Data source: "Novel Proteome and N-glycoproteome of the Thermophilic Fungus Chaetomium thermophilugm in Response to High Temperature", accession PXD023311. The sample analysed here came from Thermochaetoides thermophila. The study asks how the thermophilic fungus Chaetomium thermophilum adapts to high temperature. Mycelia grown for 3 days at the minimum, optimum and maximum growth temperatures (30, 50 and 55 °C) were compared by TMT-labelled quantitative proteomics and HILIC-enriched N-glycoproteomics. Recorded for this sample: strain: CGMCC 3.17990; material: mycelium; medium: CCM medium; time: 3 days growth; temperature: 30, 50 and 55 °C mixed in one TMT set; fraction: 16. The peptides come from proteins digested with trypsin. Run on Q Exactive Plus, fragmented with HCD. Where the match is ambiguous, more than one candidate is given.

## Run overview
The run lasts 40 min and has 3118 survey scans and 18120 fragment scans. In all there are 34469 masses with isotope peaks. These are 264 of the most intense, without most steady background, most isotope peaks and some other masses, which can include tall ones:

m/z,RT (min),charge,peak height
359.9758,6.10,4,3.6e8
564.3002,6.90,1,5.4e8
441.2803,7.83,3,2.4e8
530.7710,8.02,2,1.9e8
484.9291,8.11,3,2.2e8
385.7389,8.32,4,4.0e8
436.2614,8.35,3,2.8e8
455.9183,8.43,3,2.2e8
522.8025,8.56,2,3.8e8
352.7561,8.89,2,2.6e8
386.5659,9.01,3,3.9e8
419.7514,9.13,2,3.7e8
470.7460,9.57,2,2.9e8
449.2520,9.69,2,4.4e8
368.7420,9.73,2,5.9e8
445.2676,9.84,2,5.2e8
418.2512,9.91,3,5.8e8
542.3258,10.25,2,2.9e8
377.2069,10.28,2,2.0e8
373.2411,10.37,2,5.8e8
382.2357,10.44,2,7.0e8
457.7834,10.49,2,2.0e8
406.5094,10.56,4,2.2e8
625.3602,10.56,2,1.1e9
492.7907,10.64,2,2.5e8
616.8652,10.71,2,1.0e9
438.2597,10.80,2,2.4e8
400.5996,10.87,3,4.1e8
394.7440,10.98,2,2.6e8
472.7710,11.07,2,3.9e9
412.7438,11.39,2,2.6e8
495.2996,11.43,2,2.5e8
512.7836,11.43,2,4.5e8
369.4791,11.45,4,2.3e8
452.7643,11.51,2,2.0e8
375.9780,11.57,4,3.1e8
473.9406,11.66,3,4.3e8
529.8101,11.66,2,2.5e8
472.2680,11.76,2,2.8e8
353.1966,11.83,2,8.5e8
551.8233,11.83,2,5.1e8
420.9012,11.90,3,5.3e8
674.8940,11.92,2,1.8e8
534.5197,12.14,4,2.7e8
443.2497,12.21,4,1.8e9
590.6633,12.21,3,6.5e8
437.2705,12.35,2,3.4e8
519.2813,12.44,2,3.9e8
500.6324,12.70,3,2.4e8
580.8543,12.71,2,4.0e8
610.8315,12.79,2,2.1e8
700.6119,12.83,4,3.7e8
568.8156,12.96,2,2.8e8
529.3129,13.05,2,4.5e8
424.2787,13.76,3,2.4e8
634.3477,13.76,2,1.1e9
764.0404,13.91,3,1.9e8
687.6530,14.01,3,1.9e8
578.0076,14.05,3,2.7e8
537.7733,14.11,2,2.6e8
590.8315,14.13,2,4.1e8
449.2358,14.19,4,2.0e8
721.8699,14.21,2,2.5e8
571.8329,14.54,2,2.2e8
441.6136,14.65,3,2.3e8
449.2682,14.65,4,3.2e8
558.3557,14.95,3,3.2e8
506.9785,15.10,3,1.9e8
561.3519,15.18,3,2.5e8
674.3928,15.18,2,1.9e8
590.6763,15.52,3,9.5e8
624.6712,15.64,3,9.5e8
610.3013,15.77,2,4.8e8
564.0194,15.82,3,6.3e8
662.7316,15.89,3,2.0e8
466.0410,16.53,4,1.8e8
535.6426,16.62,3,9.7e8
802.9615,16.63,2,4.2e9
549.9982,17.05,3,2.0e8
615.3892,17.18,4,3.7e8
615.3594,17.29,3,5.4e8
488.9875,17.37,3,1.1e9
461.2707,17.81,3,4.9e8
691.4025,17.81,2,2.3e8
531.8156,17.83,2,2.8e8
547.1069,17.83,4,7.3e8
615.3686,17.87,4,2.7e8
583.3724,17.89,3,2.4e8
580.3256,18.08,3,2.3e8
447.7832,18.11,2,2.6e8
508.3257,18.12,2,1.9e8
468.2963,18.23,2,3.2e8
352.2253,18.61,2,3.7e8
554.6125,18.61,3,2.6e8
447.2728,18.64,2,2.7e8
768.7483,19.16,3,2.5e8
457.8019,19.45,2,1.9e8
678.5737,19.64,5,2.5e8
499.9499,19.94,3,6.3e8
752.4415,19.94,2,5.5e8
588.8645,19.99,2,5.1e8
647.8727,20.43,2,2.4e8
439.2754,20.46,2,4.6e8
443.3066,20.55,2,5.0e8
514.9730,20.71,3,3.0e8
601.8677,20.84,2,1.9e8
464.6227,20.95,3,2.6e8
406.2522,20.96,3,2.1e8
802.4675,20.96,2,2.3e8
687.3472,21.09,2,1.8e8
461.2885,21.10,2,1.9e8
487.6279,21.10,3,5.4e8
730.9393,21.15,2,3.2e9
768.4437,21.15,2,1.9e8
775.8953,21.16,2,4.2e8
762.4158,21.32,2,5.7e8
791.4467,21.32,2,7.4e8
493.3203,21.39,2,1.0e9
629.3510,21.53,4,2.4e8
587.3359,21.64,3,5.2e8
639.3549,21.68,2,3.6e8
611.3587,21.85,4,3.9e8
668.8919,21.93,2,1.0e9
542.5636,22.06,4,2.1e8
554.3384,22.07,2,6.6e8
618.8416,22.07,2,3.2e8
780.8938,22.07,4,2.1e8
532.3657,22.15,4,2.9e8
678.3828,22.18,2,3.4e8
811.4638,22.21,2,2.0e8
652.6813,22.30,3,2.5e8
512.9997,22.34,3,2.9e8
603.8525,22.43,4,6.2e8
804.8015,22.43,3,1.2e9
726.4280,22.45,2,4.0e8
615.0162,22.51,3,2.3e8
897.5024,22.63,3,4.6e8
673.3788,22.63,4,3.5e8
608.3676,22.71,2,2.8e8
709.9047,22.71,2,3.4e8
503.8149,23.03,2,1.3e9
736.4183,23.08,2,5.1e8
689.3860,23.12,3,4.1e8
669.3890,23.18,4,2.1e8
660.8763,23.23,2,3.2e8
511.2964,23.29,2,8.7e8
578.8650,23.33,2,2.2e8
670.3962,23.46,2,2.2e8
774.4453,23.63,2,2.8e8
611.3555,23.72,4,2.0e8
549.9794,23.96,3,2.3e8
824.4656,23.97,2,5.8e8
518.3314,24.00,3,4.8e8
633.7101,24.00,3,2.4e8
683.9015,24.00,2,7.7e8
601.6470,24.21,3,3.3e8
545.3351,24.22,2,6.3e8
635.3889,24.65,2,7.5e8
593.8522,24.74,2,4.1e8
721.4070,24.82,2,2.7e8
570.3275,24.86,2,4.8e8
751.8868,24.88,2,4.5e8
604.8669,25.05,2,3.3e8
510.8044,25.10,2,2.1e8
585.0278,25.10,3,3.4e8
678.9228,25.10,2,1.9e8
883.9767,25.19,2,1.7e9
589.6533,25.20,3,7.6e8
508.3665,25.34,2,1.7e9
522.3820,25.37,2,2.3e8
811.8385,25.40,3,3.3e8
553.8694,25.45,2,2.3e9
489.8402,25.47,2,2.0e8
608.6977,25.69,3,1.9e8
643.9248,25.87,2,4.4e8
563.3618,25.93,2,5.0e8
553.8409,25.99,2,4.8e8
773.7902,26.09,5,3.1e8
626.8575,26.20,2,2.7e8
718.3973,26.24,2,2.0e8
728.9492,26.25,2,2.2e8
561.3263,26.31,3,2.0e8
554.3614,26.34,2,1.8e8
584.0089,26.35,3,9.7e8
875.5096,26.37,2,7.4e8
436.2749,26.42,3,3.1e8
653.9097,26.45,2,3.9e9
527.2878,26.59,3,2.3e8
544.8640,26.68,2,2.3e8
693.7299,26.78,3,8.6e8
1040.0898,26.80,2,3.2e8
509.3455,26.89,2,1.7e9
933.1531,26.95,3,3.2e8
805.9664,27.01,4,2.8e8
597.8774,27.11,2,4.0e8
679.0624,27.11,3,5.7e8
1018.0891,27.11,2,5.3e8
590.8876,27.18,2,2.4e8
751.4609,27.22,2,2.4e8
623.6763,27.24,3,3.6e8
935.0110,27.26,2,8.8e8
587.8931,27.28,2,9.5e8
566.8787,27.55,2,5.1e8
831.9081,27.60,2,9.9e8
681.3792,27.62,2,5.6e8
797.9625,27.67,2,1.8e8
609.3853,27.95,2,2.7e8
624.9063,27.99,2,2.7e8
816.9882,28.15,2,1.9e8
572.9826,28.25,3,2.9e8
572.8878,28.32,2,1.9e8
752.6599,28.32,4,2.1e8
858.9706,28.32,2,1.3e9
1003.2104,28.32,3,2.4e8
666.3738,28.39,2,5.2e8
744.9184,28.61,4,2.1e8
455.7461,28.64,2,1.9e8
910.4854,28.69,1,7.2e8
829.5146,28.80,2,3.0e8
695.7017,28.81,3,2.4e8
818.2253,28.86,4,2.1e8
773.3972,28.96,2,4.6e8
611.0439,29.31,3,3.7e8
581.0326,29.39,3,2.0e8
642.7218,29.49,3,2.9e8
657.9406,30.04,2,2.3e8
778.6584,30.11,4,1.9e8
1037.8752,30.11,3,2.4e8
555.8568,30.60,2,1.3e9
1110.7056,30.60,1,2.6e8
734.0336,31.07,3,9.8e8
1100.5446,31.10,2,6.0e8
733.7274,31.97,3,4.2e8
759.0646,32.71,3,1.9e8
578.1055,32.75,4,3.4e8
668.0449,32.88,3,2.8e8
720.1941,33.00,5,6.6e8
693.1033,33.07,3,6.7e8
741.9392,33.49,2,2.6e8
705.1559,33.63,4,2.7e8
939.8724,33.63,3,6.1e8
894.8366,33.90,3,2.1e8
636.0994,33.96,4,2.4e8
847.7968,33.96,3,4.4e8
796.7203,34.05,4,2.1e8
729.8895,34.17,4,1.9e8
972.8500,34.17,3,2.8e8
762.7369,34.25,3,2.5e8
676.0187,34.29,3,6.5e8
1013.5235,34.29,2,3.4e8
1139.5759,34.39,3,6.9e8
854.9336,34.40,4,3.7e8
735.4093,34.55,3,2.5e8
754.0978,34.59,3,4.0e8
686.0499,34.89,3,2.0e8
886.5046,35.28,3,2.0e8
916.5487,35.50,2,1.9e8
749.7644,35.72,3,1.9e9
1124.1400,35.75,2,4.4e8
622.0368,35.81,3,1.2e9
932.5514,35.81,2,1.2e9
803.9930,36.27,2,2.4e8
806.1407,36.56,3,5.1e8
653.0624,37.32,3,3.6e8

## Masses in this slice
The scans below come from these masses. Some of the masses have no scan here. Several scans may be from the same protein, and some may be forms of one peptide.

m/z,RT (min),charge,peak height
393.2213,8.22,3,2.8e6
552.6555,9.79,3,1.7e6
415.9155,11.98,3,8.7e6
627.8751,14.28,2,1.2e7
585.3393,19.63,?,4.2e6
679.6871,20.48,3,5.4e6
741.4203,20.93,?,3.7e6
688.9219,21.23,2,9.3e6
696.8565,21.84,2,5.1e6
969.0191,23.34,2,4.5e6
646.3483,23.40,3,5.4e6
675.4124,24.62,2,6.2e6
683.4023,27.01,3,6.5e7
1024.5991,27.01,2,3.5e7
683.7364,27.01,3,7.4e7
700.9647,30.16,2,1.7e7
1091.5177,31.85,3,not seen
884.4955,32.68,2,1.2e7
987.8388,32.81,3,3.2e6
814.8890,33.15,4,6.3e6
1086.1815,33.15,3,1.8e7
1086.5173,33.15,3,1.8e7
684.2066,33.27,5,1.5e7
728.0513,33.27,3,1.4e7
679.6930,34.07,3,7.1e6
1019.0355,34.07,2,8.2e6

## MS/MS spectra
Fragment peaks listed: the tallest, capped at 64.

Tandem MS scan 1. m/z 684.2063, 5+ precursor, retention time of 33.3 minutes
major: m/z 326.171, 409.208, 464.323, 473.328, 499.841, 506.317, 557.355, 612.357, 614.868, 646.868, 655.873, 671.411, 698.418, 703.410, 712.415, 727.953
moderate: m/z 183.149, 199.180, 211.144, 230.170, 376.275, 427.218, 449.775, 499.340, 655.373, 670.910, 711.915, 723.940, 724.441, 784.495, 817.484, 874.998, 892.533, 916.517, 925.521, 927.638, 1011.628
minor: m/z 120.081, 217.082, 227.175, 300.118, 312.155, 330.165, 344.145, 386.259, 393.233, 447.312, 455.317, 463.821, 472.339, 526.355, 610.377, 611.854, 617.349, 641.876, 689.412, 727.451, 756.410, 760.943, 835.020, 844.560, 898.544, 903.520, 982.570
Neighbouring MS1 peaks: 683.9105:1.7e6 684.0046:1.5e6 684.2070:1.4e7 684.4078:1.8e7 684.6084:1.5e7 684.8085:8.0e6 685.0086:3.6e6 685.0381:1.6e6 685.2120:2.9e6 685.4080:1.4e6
Top candidate: not identified

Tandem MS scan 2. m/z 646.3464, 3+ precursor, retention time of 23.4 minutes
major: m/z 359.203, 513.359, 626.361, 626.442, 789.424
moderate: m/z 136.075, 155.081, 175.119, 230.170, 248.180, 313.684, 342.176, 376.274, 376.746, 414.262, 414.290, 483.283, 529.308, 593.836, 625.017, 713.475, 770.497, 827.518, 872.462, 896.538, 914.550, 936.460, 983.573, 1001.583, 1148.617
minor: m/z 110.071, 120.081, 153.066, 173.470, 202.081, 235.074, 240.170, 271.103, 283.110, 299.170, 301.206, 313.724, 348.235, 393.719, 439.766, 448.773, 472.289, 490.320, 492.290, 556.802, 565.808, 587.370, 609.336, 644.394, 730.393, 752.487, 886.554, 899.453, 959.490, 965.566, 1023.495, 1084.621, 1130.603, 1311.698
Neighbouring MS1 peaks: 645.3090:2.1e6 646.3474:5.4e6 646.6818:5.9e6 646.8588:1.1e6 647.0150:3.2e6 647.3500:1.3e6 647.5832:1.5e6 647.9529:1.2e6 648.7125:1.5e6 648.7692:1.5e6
Top candidate: [TMT6plex]-AIVLSGGSSM[Oxidation]YPGLPSR (prob. 99%)
From: Actin-related protein 2 (CTHT_0041870, G0SAD3, Chaetomium thermophilum)
Peak annotations:
immonium Y: 136.075
int PG: 155.081
y(1): 175.119
int SGG: 202.081
intact tag: 230.170
int SM[Oxidation]: 235.074
b(1): 301.206
y(6)++: 313.684
y(3)-NH3: 342.176
y(3): 359.203
b(2): 414.290
y(4): 472.289
b(3): 513.359
y(5): 529.308
y(6)-NH3: 609.336
precursor-CH4SO+++: 625.017
y(6): 626.361
b(4): 626.442
b(5): 713.475
b(6)-H2O: 752.487
b(6): 770.497
y(7): 789.424
b(7): 827.518
y(8)-CH4SO: 872.462
a(8): 886.554
b(8)-H2O: 896.538
b(8): 914.550
y(8): 936.460
y(9)-CH4SO: 959.490
b(9)-H2O: 983.573
b(9): 1001.583
y(9): 1023.495
b(10)-CH4SO: 1084.621
b(10)-H2O: 1130.603
b(10): 1148.617

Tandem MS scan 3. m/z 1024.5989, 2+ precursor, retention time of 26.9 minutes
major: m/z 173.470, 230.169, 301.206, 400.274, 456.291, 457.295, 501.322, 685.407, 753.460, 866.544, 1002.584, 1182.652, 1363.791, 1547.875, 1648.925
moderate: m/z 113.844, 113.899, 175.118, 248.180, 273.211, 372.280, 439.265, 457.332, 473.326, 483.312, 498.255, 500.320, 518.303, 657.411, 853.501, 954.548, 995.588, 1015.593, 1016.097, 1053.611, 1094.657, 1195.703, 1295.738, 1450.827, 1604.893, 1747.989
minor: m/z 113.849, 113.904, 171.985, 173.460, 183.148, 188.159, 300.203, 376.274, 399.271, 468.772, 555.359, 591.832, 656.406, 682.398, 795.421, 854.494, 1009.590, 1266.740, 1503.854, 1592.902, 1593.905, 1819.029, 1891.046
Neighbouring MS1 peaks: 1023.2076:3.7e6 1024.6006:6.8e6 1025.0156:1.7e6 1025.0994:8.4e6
Top candidate: [TMT6plex]-AVTPSPATVELPTVPLAR (prob. 99%)
From: 4-hydroxyphenylpyruvate dioxygenase (CTHT_0002700, G0RZE7, Chaetomium thermophilum)
Peak annotations:
y(1): 175.118
intact tag: 230.169
a(1): 273.211
b(1): 301.206
a(2): 372.280
b(2): 400.274
y(4)-NH3: 439.265
y(4): 456.291
a(3): 473.326
b(3)-H2O: 483.312
int PATVE: 498.255
b(3): 501.322
y(5): 555.359
y(6): 656.406
a(5): 657.411
y(13)++: 682.398
b(5): 685.407
y(7): 753.460
b(7): 853.501
y(8): 866.544
b(8): 954.548
y(9): 995.588
precursor-H2O++: 1015.593
precursor-H2O++ 13C: 1016.097
b(9): 1053.611
y(10): 1094.657
b(10): 1182.652
y(11): 1195.703
y(12): 1266.740
b(11): 1295.738
y(13): 1363.791
y(14): 1450.827
y(15): 1547.875
b(14): 1592.902
b(14) 13C: 1593.905
y(16): 1648.925
y(17): 1747.989

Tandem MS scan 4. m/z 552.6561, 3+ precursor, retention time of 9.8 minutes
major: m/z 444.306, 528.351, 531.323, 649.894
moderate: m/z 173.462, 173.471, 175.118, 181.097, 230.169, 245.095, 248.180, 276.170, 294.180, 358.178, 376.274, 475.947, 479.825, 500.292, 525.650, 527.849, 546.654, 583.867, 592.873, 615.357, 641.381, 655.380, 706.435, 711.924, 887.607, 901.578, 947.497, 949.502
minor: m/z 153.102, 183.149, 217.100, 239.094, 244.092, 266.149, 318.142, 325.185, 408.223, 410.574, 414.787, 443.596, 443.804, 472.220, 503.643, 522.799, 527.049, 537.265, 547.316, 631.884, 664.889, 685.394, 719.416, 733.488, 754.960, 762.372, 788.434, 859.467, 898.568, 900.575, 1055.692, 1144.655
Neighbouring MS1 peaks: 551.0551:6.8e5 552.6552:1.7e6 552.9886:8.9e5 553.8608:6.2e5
Top candidate: M[Oxidation]PINEPAPGK[TMT6plex]K[TMT6plex] (prob. 99%)
From: 4-hydroxyphenylpyruvate dioxygenase (CTHT_0002700, G0RZE7, Chaetomium thermophilum)
Peak annotations:
b(2)-CH4SO: 181.097
a(2): 217.100
intact tag: 230.169
int NE: 244.092
b(2): 245.095
int PAP: 266.149
b(3)-CH4SO: 294.180
int PIN: 325.185
b(3): 358.178
y(1): 376.274
b(4)-CH4SO: 408.223
y(4)++: 444.306
b(4): 472.220
y(5)++: 479.825
y(10)+++: 503.643
y(6)++: 528.351
precursor-CH4SO+++: 531.323
b(5)-CH4SO: 537.265
precursor-H2O+++: 546.654
y(7)-H2O++: 583.867
y(7)++: 592.873
y(8)-NH3++: 641.381
y(8)++: 649.894
y(9)++: 706.435
y(10)++: 754.960
y(4): 887.607
y(6): 1055.692

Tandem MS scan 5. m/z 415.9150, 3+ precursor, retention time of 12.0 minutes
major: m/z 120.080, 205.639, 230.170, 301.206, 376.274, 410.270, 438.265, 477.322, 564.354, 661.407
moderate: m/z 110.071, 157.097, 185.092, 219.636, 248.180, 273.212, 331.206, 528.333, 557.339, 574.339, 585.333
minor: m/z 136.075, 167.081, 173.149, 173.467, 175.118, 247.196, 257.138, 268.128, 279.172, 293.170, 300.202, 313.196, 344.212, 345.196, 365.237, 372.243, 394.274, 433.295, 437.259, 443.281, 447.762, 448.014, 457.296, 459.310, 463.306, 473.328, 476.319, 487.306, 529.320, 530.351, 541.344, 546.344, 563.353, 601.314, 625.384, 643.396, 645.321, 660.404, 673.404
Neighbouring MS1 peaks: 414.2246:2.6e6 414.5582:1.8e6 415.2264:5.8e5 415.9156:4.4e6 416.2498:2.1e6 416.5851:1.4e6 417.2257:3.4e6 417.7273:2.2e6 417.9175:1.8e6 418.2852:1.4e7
Top candidate: [TMT6plex]-AHFPSTK[TMT6plex] (prob. 99%)
From: ATP citrate synthase (CTHT_0015950, G0S246, Chaetomium thermophilum)
Peak annotations:
immonium H: 110.071
immonium F: 120.080
int PS-CO: 157.097
int PS-H2O: 167.081
int PS: 185.092
b(2)++: 219.636
intact tag: 230.170
a(1): 273.212
b(3)++: 293.170
b(1): 301.206
y(4)++: 331.206
y(1): 376.274
a(2): 410.270
b(2): 438.265
y(2)-H2O: 459.310
y(2): 477.322
y(3)-H2O: 546.344
a(3): 557.339
y(3): 564.354
b(3): 585.333
y(4)-H2O: 643.396
y(4): 661.407

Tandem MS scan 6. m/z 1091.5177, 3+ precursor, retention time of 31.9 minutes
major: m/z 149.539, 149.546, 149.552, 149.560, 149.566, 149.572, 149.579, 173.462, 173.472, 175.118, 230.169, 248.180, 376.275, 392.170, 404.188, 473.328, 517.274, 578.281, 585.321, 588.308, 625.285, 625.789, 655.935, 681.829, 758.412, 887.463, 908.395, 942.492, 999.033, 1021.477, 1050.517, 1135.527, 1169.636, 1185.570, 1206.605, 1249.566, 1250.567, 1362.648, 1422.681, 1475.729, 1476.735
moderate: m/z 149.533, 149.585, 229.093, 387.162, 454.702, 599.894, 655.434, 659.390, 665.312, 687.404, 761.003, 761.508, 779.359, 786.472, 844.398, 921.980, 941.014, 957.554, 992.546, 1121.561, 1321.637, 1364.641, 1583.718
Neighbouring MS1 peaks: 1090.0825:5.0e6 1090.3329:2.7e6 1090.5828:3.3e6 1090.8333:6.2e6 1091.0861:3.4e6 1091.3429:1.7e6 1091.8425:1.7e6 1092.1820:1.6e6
Top candidate: [TMT6plex]-SGGM[Oxidation]SNELNNIISQC[Carbamidomethyl]TDGVYEGIAIGGDR (prob. 99%)
From: ATP citrate synthase (CTHT_0015950, G0S246, Chaetomium thermophilum)
Peak annotations:
y(1): 175.118
intact tag: 230.169
y(4)-NH3: 387.162
y(4): 404.188
y(5): 517.274
b(4): 578.281
y(6): 588.308
b(5): 665.312
y(8): 758.412
b(6): 779.359
b(7)-CH4SO: 844.398
y(9): 887.463
b(7): 908.395
b(8): 1021.477
y(10): 1050.517
b(9): 1135.527
b(10)-CH4SO: 1185.570
y(12): 1206.605
b(10): 1249.566
b(10) 13C: 1250.567
y(13): 1321.637
b(11): 1362.648
y(14): 1422.681
b(12): 1475.729
b(12) 13C: 1476.735

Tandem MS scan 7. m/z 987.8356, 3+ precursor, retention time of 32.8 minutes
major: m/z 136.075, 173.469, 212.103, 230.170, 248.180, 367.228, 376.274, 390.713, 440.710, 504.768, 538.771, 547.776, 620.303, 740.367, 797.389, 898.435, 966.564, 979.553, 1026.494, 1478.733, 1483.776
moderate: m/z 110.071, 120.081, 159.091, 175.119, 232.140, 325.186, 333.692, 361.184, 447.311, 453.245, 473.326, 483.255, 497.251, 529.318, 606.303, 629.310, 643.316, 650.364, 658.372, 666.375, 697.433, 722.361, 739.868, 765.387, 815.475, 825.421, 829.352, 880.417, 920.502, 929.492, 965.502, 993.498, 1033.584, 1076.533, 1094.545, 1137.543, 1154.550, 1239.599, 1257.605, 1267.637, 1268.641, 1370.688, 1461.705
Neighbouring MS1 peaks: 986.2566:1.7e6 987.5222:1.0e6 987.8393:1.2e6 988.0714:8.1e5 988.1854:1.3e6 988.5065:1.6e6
Top candidate: [TMT6plex]-HPWDDITYLLPNLQQTGPPGQEGR (prob. 99%)
From: ATP citrate synthase (CTHT_0015950, G0S246, Chaetomium thermophilum)
Peak annotations:
immonium H: 110.071
immonium Y: 136.075
immonium W: 159.091
y(1): 175.119
int PN: 212.103
intact tag: 230.170
y(2): 232.140
int LPN: 325.186
y(3): 361.184
b(1): 367.228
b(5)++: 440.710
int PNLQ: 453.245
b(6)++: 497.251
b(7)-H2O++: 538.771
b(7)++: 547.776
b(8)-H2O++: 620.303
b(8)++: 629.310
y(6): 643.316
b(3): 650.364
y(7)-H2O: 722.361
y(14)++: 739.868
y(7): 740.367
b(4): 765.387
y(8): 797.389
b(5): 880.417
y(9): 898.435
a(6): 965.502
b(6): 993.498
y(10): 1026.494
b(7)-H2O: 1076.533
b(7): 1094.545
y(11): 1154.550
b(8)-H2O: 1239.599
b(8): 1257.605
y(12): 1267.637
y(12) 13C: 1268.641
b(9): 1370.688
y(14)-NH3: 1461.705
y(14): 1478.733
b(10): 1483.776

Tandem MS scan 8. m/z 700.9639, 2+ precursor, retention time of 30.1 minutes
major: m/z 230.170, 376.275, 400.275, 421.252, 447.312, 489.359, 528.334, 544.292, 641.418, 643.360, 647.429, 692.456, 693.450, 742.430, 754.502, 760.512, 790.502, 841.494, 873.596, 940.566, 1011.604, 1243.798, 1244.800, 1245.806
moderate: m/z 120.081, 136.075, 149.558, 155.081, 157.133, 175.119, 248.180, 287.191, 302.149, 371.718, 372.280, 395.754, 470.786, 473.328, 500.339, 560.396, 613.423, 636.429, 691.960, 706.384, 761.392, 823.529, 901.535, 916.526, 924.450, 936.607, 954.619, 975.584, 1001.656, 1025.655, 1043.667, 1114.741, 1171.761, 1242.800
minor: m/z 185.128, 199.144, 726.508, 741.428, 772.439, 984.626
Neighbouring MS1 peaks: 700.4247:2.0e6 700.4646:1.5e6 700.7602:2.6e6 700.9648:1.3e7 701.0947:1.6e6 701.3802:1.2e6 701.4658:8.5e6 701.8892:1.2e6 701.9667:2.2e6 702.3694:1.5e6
Top candidate: [TMT6plex]-GLQILSLAK[TMT6plex] (prob. 99%)
From: Cellular morphogenesis protein (CTHT_0003490, G0RZM5, Chaetomium thermophilum)
Peak annotations:
intact tag: 230.170
b(1): 287.191
a(2): 372.280
y(1): 376.275
b(2): 400.275
y(2): 447.312
a(3): 500.339
b(3): 528.334
y(3): 560.396
a(4): 613.423
b(4): 641.418
y(4): 647.429
precursor-H2O++: 691.960
precursor-NH3++: 692.456
a(5): 726.508
b(5): 754.502
y(5): 760.512
b(6)-H2O: 823.529
y(6): 873.596
b(7)-H2O: 936.607
b(7): 954.619
y(7)-NH3: 984.626
y(7): 1001.656
b(8): 1025.655
y(8): 1114.741
Probable second peptide in the scan: [TMT6plex]-QADVVVVAIGQPGFIK[TMT6plex], charge 3, m/z 700.42; its peaks: y(2) 489.359, b(3) 544.292, y(3) 636.429, b(4) 643.360, y(4) 693.450, b(5) 742.430, y(5) 790.502, b(6) 841.494, b(7) 940.566, y(7) 975.584, b(8) 1011.604

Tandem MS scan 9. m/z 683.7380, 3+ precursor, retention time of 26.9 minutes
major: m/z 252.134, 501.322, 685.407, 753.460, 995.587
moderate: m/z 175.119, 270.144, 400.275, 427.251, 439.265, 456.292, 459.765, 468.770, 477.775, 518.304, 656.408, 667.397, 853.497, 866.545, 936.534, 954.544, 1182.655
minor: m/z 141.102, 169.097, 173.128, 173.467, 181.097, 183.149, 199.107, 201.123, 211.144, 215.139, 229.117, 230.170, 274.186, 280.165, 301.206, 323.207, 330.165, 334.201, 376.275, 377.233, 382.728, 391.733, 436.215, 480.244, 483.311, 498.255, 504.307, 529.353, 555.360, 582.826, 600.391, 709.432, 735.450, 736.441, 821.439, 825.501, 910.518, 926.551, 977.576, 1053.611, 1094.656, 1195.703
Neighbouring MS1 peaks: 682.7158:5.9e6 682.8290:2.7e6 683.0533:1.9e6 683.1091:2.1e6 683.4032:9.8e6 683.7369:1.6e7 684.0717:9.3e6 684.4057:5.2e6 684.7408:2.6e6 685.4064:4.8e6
Top candidate: [TMT6plex]-AVTPSPATVELPTVPLAR isolated at M+1 (prob. 99%)
From: 4-hydroxyphenylpyruvate dioxygenase (CTHT_0002700, G0RZE7, Chaetomium thermophilum)
Peak annotations:
int PA-CO: 141.102
int PA: 169.097
int VT-CO: 173.128
y(1): 175.119
int TP-H2O: 181.097
int LP-CO: 183.149
int TP: 199.107
int VT: 201.123
int LP: 211.144
int VE: 229.117
intact tag: 230.170
int PAT-H2O: 252.134
int PAT: 270.144
b(1): 301.206
int TVE: 330.165
y(7)++: 377.233
b(2): 400.275
y(4)-NH3: 439.265
y(4): 456.292
b(3)-H2O: 483.311
int PATVE: 498.255
b(3): 501.322
y(5): 555.360
y(6): 656.408
b(5)-H2O: 667.397
b(5): 685.407
y(7)-H2O: 735.450
y(7)-NH3: 736.441
y(7): 753.460
a(7): 825.501
b(7): 853.497
y(8): 866.545
a(8): 926.551
b(8)-H2O: 936.534
b(8): 954.544
y(9)-H2O: 977.576
y(9): 995.587
b(9): 1053.611
y(10): 1094.656
b(10): 1182.655
y(11): 1195.703

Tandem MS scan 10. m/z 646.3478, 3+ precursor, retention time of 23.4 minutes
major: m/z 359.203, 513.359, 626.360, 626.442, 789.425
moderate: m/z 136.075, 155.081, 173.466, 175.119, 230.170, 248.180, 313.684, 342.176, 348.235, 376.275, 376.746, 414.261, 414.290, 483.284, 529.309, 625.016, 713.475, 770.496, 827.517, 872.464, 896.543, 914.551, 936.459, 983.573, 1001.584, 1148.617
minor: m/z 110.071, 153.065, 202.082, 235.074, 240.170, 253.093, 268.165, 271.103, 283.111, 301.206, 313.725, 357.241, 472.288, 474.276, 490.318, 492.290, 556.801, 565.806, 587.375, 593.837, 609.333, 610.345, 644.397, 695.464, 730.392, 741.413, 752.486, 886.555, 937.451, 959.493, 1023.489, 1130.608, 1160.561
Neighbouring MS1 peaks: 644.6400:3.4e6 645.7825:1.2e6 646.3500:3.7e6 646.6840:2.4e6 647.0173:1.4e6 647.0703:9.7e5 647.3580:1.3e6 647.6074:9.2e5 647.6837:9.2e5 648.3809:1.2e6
Same precursor as scan 2 and at about the same time. The peaks in common include that scan's y(3), y(4), y(5), y(6), y(6)++, y(7), y(8) and y(9).
Top candidate: [TMT6plex]-AIVLSGGSSM[Oxidation]YPGLPSR (prob. 99%)
From: Actin-related protein 2 (CTHT_0041870, G0SAD3, Chaetomium thermophilum)
Peak annotations:
immonium Y: 136.075
int PG: 155.081
y(1): 175.119
int SGG: 202.082
intact tag: 230.170
int SM[Oxidation]: 235.074
int PGL: 268.165
b(1): 301.206
y(6)++: 313.684
y(3)-NH3: 342.176
y(3): 359.203
b(2): 414.290
y(4): 472.288
b(3): 513.359
y(5): 529.309
y(6)-NH3: 609.333
precursor-CH4SO+++: 625.016
y(6): 626.360
b(4): 626.442
b(5)-H2O: 695.464
b(5): 713.475
b(6)-H2O: 752.486
b(6): 770.496
y(7): 789.425
b(7): 827.517
y(8)-CH4SO: 872.464
a(8): 886.555
b(8)-H2O: 896.543
b(8): 914.551
y(8): 936.459
y(9)-CH4SO: 959.493
b(9)-H2O: 983.573
b(9): 1001.584
y(9): 1023.489
b(10)-H2O: 1130.608
b(10): 1148.617
y(12)-CH4SO: 1160.561

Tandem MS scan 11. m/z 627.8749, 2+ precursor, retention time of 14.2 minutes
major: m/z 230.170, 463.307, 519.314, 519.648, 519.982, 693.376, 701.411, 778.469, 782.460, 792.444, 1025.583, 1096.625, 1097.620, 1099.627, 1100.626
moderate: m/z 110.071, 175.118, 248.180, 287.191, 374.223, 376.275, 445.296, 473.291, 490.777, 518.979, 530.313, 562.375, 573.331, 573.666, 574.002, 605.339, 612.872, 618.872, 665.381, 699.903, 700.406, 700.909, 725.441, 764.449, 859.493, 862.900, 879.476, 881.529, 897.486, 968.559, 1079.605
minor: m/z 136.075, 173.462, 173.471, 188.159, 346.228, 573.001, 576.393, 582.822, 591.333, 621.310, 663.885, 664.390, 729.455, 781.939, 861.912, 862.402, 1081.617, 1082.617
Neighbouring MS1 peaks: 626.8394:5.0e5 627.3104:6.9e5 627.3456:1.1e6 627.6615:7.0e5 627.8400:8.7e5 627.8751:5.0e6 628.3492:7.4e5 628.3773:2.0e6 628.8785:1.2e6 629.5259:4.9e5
Top candidate: [TMT6plex]-GSVGYVSK[TMT6plex] (prob. 99%)
From: ATP citrate synthase (CTHT_0015950, G0S246, Chaetomium thermophilum)
Peak annotations:
immonium Y: 136.075
intact tag: 230.170
b(1): 287.191
a(2): 346.228
b(2): 374.223
y(1): 376.275
a(3): 445.296
y(2): 463.307
b(3): 473.291
b(4): 530.313
y(3): 562.375
precursor-H2O++: 618.872
a(5): 665.381
b(5): 693.376
y(4): 725.441
y(5)-H2O: 764.449
y(5): 782.460
b(6): 792.444
b(7): 879.476
y(6): 881.529
y(7): 968.559

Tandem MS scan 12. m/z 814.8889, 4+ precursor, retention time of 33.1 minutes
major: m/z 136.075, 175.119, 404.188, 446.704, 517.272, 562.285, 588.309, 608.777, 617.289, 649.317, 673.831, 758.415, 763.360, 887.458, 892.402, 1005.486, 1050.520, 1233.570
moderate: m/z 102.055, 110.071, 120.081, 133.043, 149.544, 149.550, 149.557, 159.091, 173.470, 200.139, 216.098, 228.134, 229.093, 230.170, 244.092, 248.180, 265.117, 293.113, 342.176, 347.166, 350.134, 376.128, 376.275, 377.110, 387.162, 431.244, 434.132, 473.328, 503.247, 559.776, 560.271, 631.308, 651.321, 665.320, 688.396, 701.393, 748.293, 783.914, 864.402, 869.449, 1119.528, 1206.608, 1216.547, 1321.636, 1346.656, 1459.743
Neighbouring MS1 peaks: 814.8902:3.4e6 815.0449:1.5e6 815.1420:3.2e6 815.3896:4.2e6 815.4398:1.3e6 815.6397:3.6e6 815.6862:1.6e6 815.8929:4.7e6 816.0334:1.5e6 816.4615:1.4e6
Against scan 6, the neutral mass is about 16.00 Da lighter. Shared peaks include scan 6's y(4), y(5), y(6), y(8), y(9), y(10), y(12) and y(13). Moved by the same mass: scan 6's b(4) to 562.285, b(5) to 649.317, b(6) to 763.360, b(7) to 892.402, b(8) to 1005.486.
Top candidate: [TMT6plex]-SGGMSNELNNIISQC[Carbamidomethyl]TDGVYEGIAIGGDR (prob. 99%)
From: ATP citrate synthase (CTHT_0015950, G0S246, Chaetomium thermophilum)
Peak annotations:
immonium E: 102.055
immonium C(cam): 133.043
immonium Y: 136.075
y(1): 175.119
int LN-CO: 200.139
int SQ: 216.098
int LN: 228.134
int NN: 229.093
intact tag: 230.170
int NE: 244.092
int YE-CO: 265.117
int YE: 293.113
int LNN: 342.176
y(3): 347.166
int YEG: 350.134
int SQC[Carbamidomethyl]: 376.128
int C[Carbamidomethyl]TD: 377.110
y(4)-NH3: 387.162
y(4): 404.188
b(3): 431.244
int C[Carbamidomethyl]TDG: 434.132
y(5): 517.272
b(4): 562.285
y(6): 588.309
b(5)-H2O: 631.308
b(5): 649.317
y(7): 701.393
y(8): 758.415
b(6): 763.360
a(7): 864.402
y(9)-H2O: 869.449
y(9): 887.458
b(7): 892.402
b(8): 1005.486
y(10): 1050.520
b(9): 1119.528
y(12): 1206.608
b(10)-NH3: 1216.547
b(10): 1233.570
y(13): 1321.636
b(11): 1346.656
b(12): 1459.743

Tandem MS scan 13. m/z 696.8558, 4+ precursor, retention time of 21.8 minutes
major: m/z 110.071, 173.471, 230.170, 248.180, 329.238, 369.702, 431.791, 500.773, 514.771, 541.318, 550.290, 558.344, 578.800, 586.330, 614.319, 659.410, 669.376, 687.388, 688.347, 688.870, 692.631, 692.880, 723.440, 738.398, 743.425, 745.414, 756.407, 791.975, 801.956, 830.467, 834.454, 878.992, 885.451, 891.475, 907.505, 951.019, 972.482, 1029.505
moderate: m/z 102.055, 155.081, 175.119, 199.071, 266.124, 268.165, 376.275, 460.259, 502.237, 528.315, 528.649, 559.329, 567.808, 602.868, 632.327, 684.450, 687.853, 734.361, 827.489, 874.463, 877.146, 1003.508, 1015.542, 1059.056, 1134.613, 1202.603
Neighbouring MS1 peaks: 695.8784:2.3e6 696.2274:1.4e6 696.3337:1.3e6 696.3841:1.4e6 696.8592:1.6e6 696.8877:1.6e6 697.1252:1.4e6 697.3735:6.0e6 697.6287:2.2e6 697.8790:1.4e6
Top candidate: [TMT6plex]-TEVQFGHAGAFAN[Deamidated]SQLETAAM[Oxidation]K[TMT6plex] isolated at M+1 (prob. 70%); else [TMT6plex]-TEVQFGHAGAFANSQ[Deamidated]LETAAM[Oxidation]K[TMT6plex] isolated at M+1 (prob. 20%)
From: ATP citrate synthase (CTHT_0015950, G0S246, Chaetomium thermophilum)
Peak annotations, assuming the first:
immonium E: 102.055
immonium H: 110.071
intact tag: 230.170
int GHA: 266.124
y(1): 376.275
b(2): 460.259
b(7)++: 514.771
b(3)-H2O: 541.318
b(8)++: 550.290
b(3): 559.329
b(9)++: 578.800
b(10)++: 614.319
b(4)-H2O: 669.376
b(4): 687.388
b(11)++: 687.853
b(5): 834.454
b(6): 891.475

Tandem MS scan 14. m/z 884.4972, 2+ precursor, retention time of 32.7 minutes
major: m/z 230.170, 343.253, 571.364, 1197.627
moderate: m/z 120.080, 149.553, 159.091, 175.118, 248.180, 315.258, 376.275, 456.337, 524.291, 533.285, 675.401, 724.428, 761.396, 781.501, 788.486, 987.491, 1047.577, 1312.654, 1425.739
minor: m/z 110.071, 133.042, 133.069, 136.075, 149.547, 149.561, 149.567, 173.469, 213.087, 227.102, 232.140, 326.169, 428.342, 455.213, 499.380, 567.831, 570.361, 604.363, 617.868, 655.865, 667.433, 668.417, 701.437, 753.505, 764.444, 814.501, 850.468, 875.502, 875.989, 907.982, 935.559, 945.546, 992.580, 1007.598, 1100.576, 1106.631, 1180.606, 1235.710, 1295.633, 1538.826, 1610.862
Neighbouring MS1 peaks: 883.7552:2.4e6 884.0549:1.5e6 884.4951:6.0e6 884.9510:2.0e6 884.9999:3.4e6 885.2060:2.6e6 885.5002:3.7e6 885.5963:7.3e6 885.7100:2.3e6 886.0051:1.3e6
Top candidate: [TMT6plex]-LLDPLPEVEC[Carbamidomethyl]VVR (prob. 99%)
From: GTP cyclohydrolase II (CTHT_0041990, G0SAE5, Chaetomium thermophilum)
Peak annotations:
immonium C(cam): 133.042
y(1): 175.118
int DP: 213.087
int PE: 227.102
intact tag: 230.170
a(1): 315.258
int LDP: 326.169
b(1): 343.253
a(2): 428.342
int PEVE: 455.213
b(2): 456.337
y(4): 533.285
b(3): 571.364
b(4): 668.417
a(5): 753.505
y(6): 761.396
b(5): 781.501
precursor-NH3++: 875.989
y(8): 987.491
b(7): 1007.598
y(9): 1100.576
y(10)-NH3: 1180.606
y(10): 1197.627
b(9): 1235.710
y(11)-NH3: 1295.633
y(11): 1312.654
y(12): 1425.739

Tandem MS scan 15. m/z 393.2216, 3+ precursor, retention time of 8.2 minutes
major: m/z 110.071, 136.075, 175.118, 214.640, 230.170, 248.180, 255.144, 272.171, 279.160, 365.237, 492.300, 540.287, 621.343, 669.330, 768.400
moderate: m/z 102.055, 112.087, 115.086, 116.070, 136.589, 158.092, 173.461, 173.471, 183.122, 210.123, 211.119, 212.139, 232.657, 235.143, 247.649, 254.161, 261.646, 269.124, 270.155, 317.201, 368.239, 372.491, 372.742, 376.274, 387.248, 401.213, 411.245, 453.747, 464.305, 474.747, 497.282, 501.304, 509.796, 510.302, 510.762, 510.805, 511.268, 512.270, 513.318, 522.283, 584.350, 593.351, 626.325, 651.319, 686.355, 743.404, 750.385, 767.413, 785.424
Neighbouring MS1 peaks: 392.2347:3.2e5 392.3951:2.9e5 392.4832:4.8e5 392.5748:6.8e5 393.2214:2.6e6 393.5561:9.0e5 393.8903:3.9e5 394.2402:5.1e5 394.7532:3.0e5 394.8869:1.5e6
Top candidate: [TMT6plex]-YVEERPR (prob. 99%)
From: Hyaluronan/mRNA-binding protein domain-containing protein (CTHT_0022330, G0S428, Chaetomium thermophilum)
Peak annotations:
immonium E: 102.055
immonium R-NH3: 112.087
immonium Y: 136.075
y(2)++: 136.589
y(1)-NH3: 158.092
y(1): 175.118
y(3)++: 214.640
intact tag: 230.170
y(2)-H2O: 254.161
y(2)-NH3: 255.144
y(4)-H2O++: 270.155
y(2): 272.171
y(4)++: 279.160
a(1): 365.237
y(3)-NH3: 411.245
b(5)++: 453.747
a(2): 464.305
b(2): 492.300
y(4)-NH3: 540.287
a(3): 593.351
b(3): 621.343
y(5)-NH3: 669.330
y(5): 686.355
b(4): 750.385
y(6)-H2O: 767.413
y(6)-NH3: 768.400
y(6): 785.424

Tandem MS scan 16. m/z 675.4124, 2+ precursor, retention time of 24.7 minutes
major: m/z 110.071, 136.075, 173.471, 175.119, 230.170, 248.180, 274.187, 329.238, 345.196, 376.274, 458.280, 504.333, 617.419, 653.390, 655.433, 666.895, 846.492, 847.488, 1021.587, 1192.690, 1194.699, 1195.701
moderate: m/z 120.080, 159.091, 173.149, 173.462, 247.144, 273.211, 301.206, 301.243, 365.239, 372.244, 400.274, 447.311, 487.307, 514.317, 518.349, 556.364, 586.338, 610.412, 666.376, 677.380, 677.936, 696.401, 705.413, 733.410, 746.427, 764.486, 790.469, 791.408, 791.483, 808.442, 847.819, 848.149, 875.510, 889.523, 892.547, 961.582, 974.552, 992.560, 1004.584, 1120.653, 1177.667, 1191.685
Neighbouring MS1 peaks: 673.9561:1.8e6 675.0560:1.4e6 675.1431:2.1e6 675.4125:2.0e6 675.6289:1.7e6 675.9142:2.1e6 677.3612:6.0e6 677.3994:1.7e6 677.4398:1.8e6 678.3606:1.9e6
Top candidate: [TMT6plex]-VEQFLQK[TMT6plex] (prob. 99%)
From: RNA helicase (CTHT_0047360, G0S9V9, Chaetomium thermophilum)
Peak annotations:
immonium F: 120.080
intact tag: 230.170
a(1): 301.243
b(1): 329.238
y(1): 376.274
b(2): 458.280
y(2)-NH3: 487.307
y(2): 504.333
b(3): 586.338
y(3): 617.419
precursor-NH3++: 666.895
a(4): 705.413
b(4): 733.410
y(4): 764.486
b(5): 846.492
b(5) 13C: 847.488
y(5)-NH3: 875.510
y(5): 892.547
b(6): 974.552
y(6): 1021.587

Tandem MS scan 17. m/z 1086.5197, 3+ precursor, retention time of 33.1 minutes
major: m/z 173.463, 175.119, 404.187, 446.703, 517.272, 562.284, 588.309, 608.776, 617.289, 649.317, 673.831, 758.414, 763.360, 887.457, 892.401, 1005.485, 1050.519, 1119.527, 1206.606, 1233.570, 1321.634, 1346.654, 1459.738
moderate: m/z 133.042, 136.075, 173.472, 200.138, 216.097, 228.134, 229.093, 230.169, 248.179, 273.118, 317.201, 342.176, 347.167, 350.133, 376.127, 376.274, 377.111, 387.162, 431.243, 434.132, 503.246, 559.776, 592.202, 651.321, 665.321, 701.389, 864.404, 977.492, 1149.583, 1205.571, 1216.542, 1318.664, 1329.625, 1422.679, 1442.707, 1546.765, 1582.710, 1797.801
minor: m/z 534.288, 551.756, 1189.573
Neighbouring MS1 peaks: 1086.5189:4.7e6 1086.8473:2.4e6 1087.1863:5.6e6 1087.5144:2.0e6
Top candidate: [TMT6plex]-SGGMSNELNNIISQC[Carbamidomethyl]TDGVYEGIAIGGDR isolated at M+1 (prob. 99%)
From: ATP citrate synthase (CTHT_0015950, G0S246, Chaetomium thermophilum)
Peak annotations:
immonium C(cam): 133.042
immonium Y: 136.075
y(1): 175.119
int LN-CO: 200.138
int SQ: 216.097
int LN: 228.134
int NN: 229.093
intact tag: 230.169
y(2)-NH3: 273.118
b(1): 317.201
int LNN: 342.176
y(3): 347.167
int YEG: 350.133
int SQC[Carbamidomethyl]: 376.127
int C[Carbamidomethyl]TD: 377.111
y(4)-NH3: 387.162
y(4): 404.187
b(3): 431.243
int C[Carbamidomethyl]TDG: 434.132
y(5): 517.272
a(4): 534.288
b(4): 562.284
y(6): 588.309
b(5): 649.317
y(7): 701.389
y(8): 758.414
b(6): 763.360
a(7): 864.404
y(9): 887.457
b(7): 892.401
a(8): 977.492
b(8): 1005.485
y(10): 1050.519
b(9): 1119.527
y(11): 1149.583
y(12)-NH3: 1189.573
a(10): 1205.571
y(12): 1206.606
b(10)-NH3: 1216.542
b(10): 1233.570
a(11): 1318.664
y(13): 1321.634
b(11)-NH3: 1329.625
b(11): 1346.654
y(14): 1422.679
b(12)-NH3: 1442.707
b(12): 1459.738
b(13): 1546.765
y(15): 1582.710
y(17): 1797.801

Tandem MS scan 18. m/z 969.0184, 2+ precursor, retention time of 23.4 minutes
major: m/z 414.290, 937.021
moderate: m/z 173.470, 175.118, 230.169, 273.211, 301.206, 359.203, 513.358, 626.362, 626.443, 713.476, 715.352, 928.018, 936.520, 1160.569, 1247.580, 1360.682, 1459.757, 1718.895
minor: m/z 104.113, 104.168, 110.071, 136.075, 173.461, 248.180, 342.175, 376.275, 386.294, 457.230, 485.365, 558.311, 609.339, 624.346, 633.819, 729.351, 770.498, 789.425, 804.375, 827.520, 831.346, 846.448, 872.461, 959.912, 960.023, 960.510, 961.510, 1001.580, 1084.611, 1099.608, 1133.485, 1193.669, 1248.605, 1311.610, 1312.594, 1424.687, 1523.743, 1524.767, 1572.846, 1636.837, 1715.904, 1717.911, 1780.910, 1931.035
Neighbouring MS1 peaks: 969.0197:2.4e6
Same neutral mass as scan 10, in a different charge state and at about the same time. The peaks in common include scan 10's b(5), b(6), b(7), b(9), y(1), y(3), y(6) and y(7).
Top candidate: [TMT6plex]-AIVLSGGSSM[Oxidation]YPGLPSR (prob. 99%)
From: Actin-related protein 2 (CTHT_0041870, G0SAD3, Chaetomium thermophilum)
Peak annotations:
immonium Y: 136.075
y(1): 175.118
intact tag: 230.169
a(1): 273.211
b(1): 301.206
y(3)-NH3: 342.175
y(3): 359.203
a(2): 386.294
b(2): 414.290
a(3): 485.365
b(3): 513.358
y(6)-NH3: 609.339
y(6): 626.362
b(4): 626.443
b(5): 713.476
b(6): 770.498
y(7): 789.425
b(7): 827.520
y(8)-CH4SO: 872.461
precursor-CH4SO++: 937.021
precursor-H2O++: 960.023
precursor-NH3++: 960.510
b(9): 1001.580
y(12)-CH4SO: 1160.569
y(13): 1311.610
y(14)-CH4SO: 1360.682
y(14): 1424.687
y(15)-CH4SO: 1459.757
y(15): 1523.743
y(16)-CH4SO: 1572.846
y(16): 1636.837

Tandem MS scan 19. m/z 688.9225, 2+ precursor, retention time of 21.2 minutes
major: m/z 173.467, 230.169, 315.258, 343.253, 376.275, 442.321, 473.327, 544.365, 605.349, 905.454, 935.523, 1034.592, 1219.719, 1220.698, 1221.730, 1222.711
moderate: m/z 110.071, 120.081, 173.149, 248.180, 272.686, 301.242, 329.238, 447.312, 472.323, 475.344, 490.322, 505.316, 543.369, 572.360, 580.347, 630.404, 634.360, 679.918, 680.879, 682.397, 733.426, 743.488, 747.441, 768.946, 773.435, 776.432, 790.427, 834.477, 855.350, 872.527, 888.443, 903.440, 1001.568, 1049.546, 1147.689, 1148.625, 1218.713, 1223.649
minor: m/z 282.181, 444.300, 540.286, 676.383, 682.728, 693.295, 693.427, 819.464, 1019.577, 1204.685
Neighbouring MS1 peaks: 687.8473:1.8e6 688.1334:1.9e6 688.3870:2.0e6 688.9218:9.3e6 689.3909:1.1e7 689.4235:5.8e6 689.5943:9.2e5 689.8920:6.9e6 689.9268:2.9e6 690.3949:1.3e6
Top candidate: [TMT6plex]-LTVLSSGNK[TMT6plex] (prob. 40%)
From: Uncharacterized protein (CTHT_0024220, G0S5B5, Chaetomium thermophilum), if the peptide is right
Peak annotations:
intact tag: 230.169
a(1): 315.258
b(1): 343.253
y(1): 376.275
b(2): 444.300
y(2): 490.322
b(3): 543.369
y(4): 634.360
precursor-H2O++: 679.918
b(5): 743.488
y(6): 834.477
b(8): 1001.568
y(8): 1034.592

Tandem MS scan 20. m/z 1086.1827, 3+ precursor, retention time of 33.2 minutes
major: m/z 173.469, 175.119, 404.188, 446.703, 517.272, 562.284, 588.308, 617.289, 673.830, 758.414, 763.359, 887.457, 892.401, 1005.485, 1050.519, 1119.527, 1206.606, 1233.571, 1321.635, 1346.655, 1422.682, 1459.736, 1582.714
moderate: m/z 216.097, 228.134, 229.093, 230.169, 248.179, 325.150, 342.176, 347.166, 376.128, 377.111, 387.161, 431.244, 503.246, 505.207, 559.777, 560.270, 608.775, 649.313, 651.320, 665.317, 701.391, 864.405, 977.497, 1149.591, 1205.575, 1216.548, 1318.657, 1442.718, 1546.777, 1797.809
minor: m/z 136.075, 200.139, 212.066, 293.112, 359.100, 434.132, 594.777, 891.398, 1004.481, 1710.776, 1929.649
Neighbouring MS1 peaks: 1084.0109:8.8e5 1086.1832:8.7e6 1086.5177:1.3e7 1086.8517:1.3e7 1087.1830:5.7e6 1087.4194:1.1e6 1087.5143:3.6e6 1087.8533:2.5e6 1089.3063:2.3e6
Same neutral mass as scan 12, in a different charge state and at about the same time. Shared peaks include scan 12's y(5), y(6), y(7), y(8), y(9), y(10), y(12) and y(13).
Top candidate: [TMT6plex]-SGGMSNELNNIISQC[Carbamidomethyl]TDGVYEGIAIGGDR (prob. 99%)
From: ATP citrate synthase (CTHT_0015950, G0S246, Chaetomium thermophilum)
Peak annotations:
immonium Y: 136.075
y(1): 175.119
int LN-CO: 200.139
int SQ: 216.097
int LN: 228.134
int NN: 229.093
intact tag: 230.169
int YE: 293.112
int LNN: 342.176
y(3): 347.166
int C[Carbamidomethyl]TD-H2O: 359.100
int SQC[Carbamidomethyl]: 376.128
int C[Carbamidomethyl]TD: 377.111
y(4)-NH3: 387.161
y(4): 404.188
b(3): 431.244
int C[Carbamidomethyl]TDG: 434.132
y(5): 517.272
b(4): 562.284
y(6): 588.308
b(5): 649.313
y(7): 701.391
y(8): 758.414
b(6): 763.359
a(7): 864.405
y(9): 887.457
b(7): 892.401
a(8): 977.497
b(8): 1005.485
y(10): 1050.519
b(9): 1119.527
y(11): 1149.591
a(10): 1205.575
y(12): 1206.606
b(10)-NH3: 1216.548
b(10): 1233.571
a(11): 1318.657
y(13): 1321.635
b(11): 1346.655
y(14): 1422.682
b(12)-NH3: 1442.718
b(12): 1459.736
b(13): 1546.777
y(15): 1582.714
y(16): 1710.776
y(17): 1797.809

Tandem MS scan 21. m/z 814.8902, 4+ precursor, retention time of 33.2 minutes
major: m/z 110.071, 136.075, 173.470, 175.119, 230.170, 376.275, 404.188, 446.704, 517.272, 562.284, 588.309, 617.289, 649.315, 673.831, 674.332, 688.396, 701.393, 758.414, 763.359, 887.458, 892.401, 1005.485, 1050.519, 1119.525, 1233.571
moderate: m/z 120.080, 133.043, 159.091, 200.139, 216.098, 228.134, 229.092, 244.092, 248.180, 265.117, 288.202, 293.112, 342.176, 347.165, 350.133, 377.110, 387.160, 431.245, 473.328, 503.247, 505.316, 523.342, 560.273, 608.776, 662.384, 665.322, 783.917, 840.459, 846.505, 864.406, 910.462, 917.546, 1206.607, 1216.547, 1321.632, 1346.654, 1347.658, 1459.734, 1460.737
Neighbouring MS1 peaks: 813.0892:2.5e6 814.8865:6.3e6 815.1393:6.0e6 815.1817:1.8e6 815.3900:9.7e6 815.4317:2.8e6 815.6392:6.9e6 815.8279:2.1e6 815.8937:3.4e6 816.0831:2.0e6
The same precursor as scan 12 and at about the same time. Shared peaks include scan 12's y(5), y(6), y(7), y(8), y(9), y(10), y(12) and y(13).
Top candidate: [TMT6plex]-SGGMSNELNNIISQC[Carbamidomethyl]TDGVYEGIAIGGDR (prob. 99%)
From: ATP citrate synthase (CTHT_0015950, G0S246, Chaetomium thermophilum)
Peak annotations:
immonium C(cam): 133.043
immonium Y: 136.075
y(1): 175.119
int LN-CO: 200.139
int SQ: 216.098
int LN: 228.134
int NN: 229.092
intact tag: 230.170
int NE: 244.092
int YE-CO: 265.117
int YE: 293.112
int LNN: 342.176
y(3): 347.165
int YEG: 350.133
int C[Carbamidomethyl]TD: 377.110
y(4)-NH3: 387.160
y(4): 404.188
b(3): 431.245
y(5): 517.272
b(4): 562.284
y(6): 588.309
b(5): 649.315
y(7): 701.393
y(8): 758.414
b(6): 763.359
a(7): 864.406
y(9): 887.458
b(7): 892.401
b(8): 1005.485
y(10): 1050.519
b(9): 1119.525
y(12): 1206.607
b(10)-NH3: 1216.547
b(10): 1233.571
y(13): 1321.632
b(11): 1346.654
b(11) 13C: 1347.658
b(12): 1459.734
b(12) 13C: 1460.737

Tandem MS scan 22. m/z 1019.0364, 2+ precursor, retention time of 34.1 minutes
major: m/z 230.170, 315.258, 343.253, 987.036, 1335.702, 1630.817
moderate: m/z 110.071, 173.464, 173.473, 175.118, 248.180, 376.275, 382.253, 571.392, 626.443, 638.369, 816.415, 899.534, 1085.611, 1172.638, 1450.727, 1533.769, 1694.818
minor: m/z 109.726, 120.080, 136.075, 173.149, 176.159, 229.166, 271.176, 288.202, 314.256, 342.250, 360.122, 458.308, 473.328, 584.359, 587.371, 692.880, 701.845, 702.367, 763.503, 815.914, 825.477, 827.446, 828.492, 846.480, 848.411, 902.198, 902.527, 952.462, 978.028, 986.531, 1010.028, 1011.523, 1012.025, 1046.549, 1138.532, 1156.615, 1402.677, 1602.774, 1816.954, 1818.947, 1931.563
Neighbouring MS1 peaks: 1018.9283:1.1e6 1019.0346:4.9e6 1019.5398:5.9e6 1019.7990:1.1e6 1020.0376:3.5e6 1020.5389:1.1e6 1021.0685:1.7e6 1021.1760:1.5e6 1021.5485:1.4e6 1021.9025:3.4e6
Top candidate: [TMT6plex]-IPM[Oxidation]DYSWAQELGLIR (prob. 99%)
From: ATP citrate synthase (CTHT_0015950, G0S246, Chaetomium thermophilum)
Peak annotations:
immonium Y: 136.075
y(1): 175.118
intact tag: 230.170
y(2)-NH3: 271.176
y(2): 288.202
a(1): 315.258
b(1): 343.253
int PM[Oxidation]D: 360.122
y(4): 458.308
y(5): 571.392
b(4)-CH4SO: 638.369
b(4): 702.367
y(7): 828.492
y(8): 899.534
b(6): 952.462
precursor-CH4SO++: 987.036
precursor-H2O++: 1010.028
y(9): 1085.611
b(7): 1138.532
y(10): 1172.638
y(11): 1335.702
b(10)-CH4SO: 1402.677
y(12): 1450.727
y(13)-CH4SO: 1533.769
y(14)-CH4SO: 1630.817
y(14): 1694.818

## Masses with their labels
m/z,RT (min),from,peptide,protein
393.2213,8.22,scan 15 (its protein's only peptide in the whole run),[TMT6plex]-YVEERPR,Hyaluronan/mRNA-binding protein domain-containing protein (G0S428) (rests on one peptide)
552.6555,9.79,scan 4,M[Oxidation]PINEPAPGK[TMT6plex]K[TMT6plex],4-hydroxyphenylpyruvate dioxygenase (G0RZE7)
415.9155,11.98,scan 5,[TMT6plex]-AHFPSTK[TMT6plex],ATP citrate synthase (G0S246)
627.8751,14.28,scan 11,[TMT6plex]-GSVGYVSK[TMT6plex],ATP citrate synthase (G0S246)
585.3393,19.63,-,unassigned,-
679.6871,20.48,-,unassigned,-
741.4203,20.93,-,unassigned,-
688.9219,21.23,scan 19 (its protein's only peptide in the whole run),[TMT6plex]-LTVLSSGNK[TMT6plex] (only a guess),"Uncharacterized protein (G0S5B5), if the peptide is right (rests on one peptide)"
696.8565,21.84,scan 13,[TMT6plex]-TEVQFGHAGAFAN[Deamidated]SQLETAAM[Oxidation]K[TMT6plex] isolated at M+1 (uncertain),ATP citrate synthase (G0S246)
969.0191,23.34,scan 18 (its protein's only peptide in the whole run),[TMT6plex]-AIVLSGGSSM[Oxidation]YPGLPSR,Actin-related protein 2 (G0SAD3) (rests on one peptide)
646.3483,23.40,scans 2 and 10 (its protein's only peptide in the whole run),[TMT6plex]-AIVLSGGSSM[Oxidation]YPGLPSR,Actin-related protein 2 (G0SAD3) (rests on one peptide)
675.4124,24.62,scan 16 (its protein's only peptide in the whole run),[TMT6plex]-VEQFLQK[TMT6plex],RNA helicase (G0S9V9) (rests on one peptide)
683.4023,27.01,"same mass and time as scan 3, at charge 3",[TMT6plex]-AVTPSPATVELPTVPLAR,4-hydroxyphenylpyruvate dioxygenase (G0RZE7)
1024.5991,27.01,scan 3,[TMT6plex]-AVTPSPATVELPTVPLAR,4-hydroxyphenylpyruvate dioxygenase (G0RZE7)
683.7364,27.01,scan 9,[TMT6plex]-AVTPSPATVELPTVPLAR isolated at M+1,4-hydroxyphenylpyruvate dioxygenase (G0RZE7)
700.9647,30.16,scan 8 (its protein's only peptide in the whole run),[TMT6plex]-GLQILSLAK[TMT6plex],Cellular morphogenesis protein (G0RZM5) (rests on one peptide)
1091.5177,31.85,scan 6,[TMT6plex]-SGGM[Oxidation]SNELNNIISQC[Carbamidomethyl]TDGVYEGIAIGGDR,ATP citrate synthase (G0S246)
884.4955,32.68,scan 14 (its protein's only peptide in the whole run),[TMT6plex]-LLDPLPEVEC[Carbamidomethyl]VVR,GTP cyclohydrolase II (G0SAE5) (rests on one peptide)
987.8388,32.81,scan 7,[TMT6plex]-HPWDDITYLLPNLQQTGPPGQEGR,ATP citrate synthase (G0S246)
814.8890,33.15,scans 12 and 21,[TMT6plex]-SGGMSNELNNIISQC[Carbamidomethyl]TDGVYEGIAIGGDR,ATP citrate synthase (G0S246)
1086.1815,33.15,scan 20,[TMT6plex]-SGGMSNELNNIISQC[Carbamidomethyl]TDGVYEGIAIGGDR,ATP citrate synthase (G0S246)
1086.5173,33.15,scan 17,[TMT6plex]-SGGMSNELNNIISQC[Carbamidomethyl]TDGVYEGIAIGGDR isolated at M+1,ATP citrate synthase (G0S246)
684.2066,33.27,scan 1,unassigned,-
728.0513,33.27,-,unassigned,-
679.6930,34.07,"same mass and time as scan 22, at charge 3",[TMT6plex]-IPM[Oxidation]DYSWAQELGLIR,ATP citrate synthase (G0S246)
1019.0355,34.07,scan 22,[TMT6plex]-IPM[Oxidation]DYSWAQELGLIR,ATP citrate synthase (G0S246)

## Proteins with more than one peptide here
- Scans 3, 4 and 9: 2 peptides of 4-hydroxyphenylpyruvate dioxygenase (CTHT_0002700, G0RZE7, Chaetomium thermophilum). These scans cover residues 183-200 and 258-268 of its 403 residues.
- Scans 5, 6, 7, 11, 12, 13, 17, 20, 21 and 22: 6 peptides of ATP citrate synthase (CTHT_0015950, G0S246, Chaetomium thermophilum). These scans cover residues 200-236, 299-320, 366-380, 541-547 and 631-654 of its 659 residues.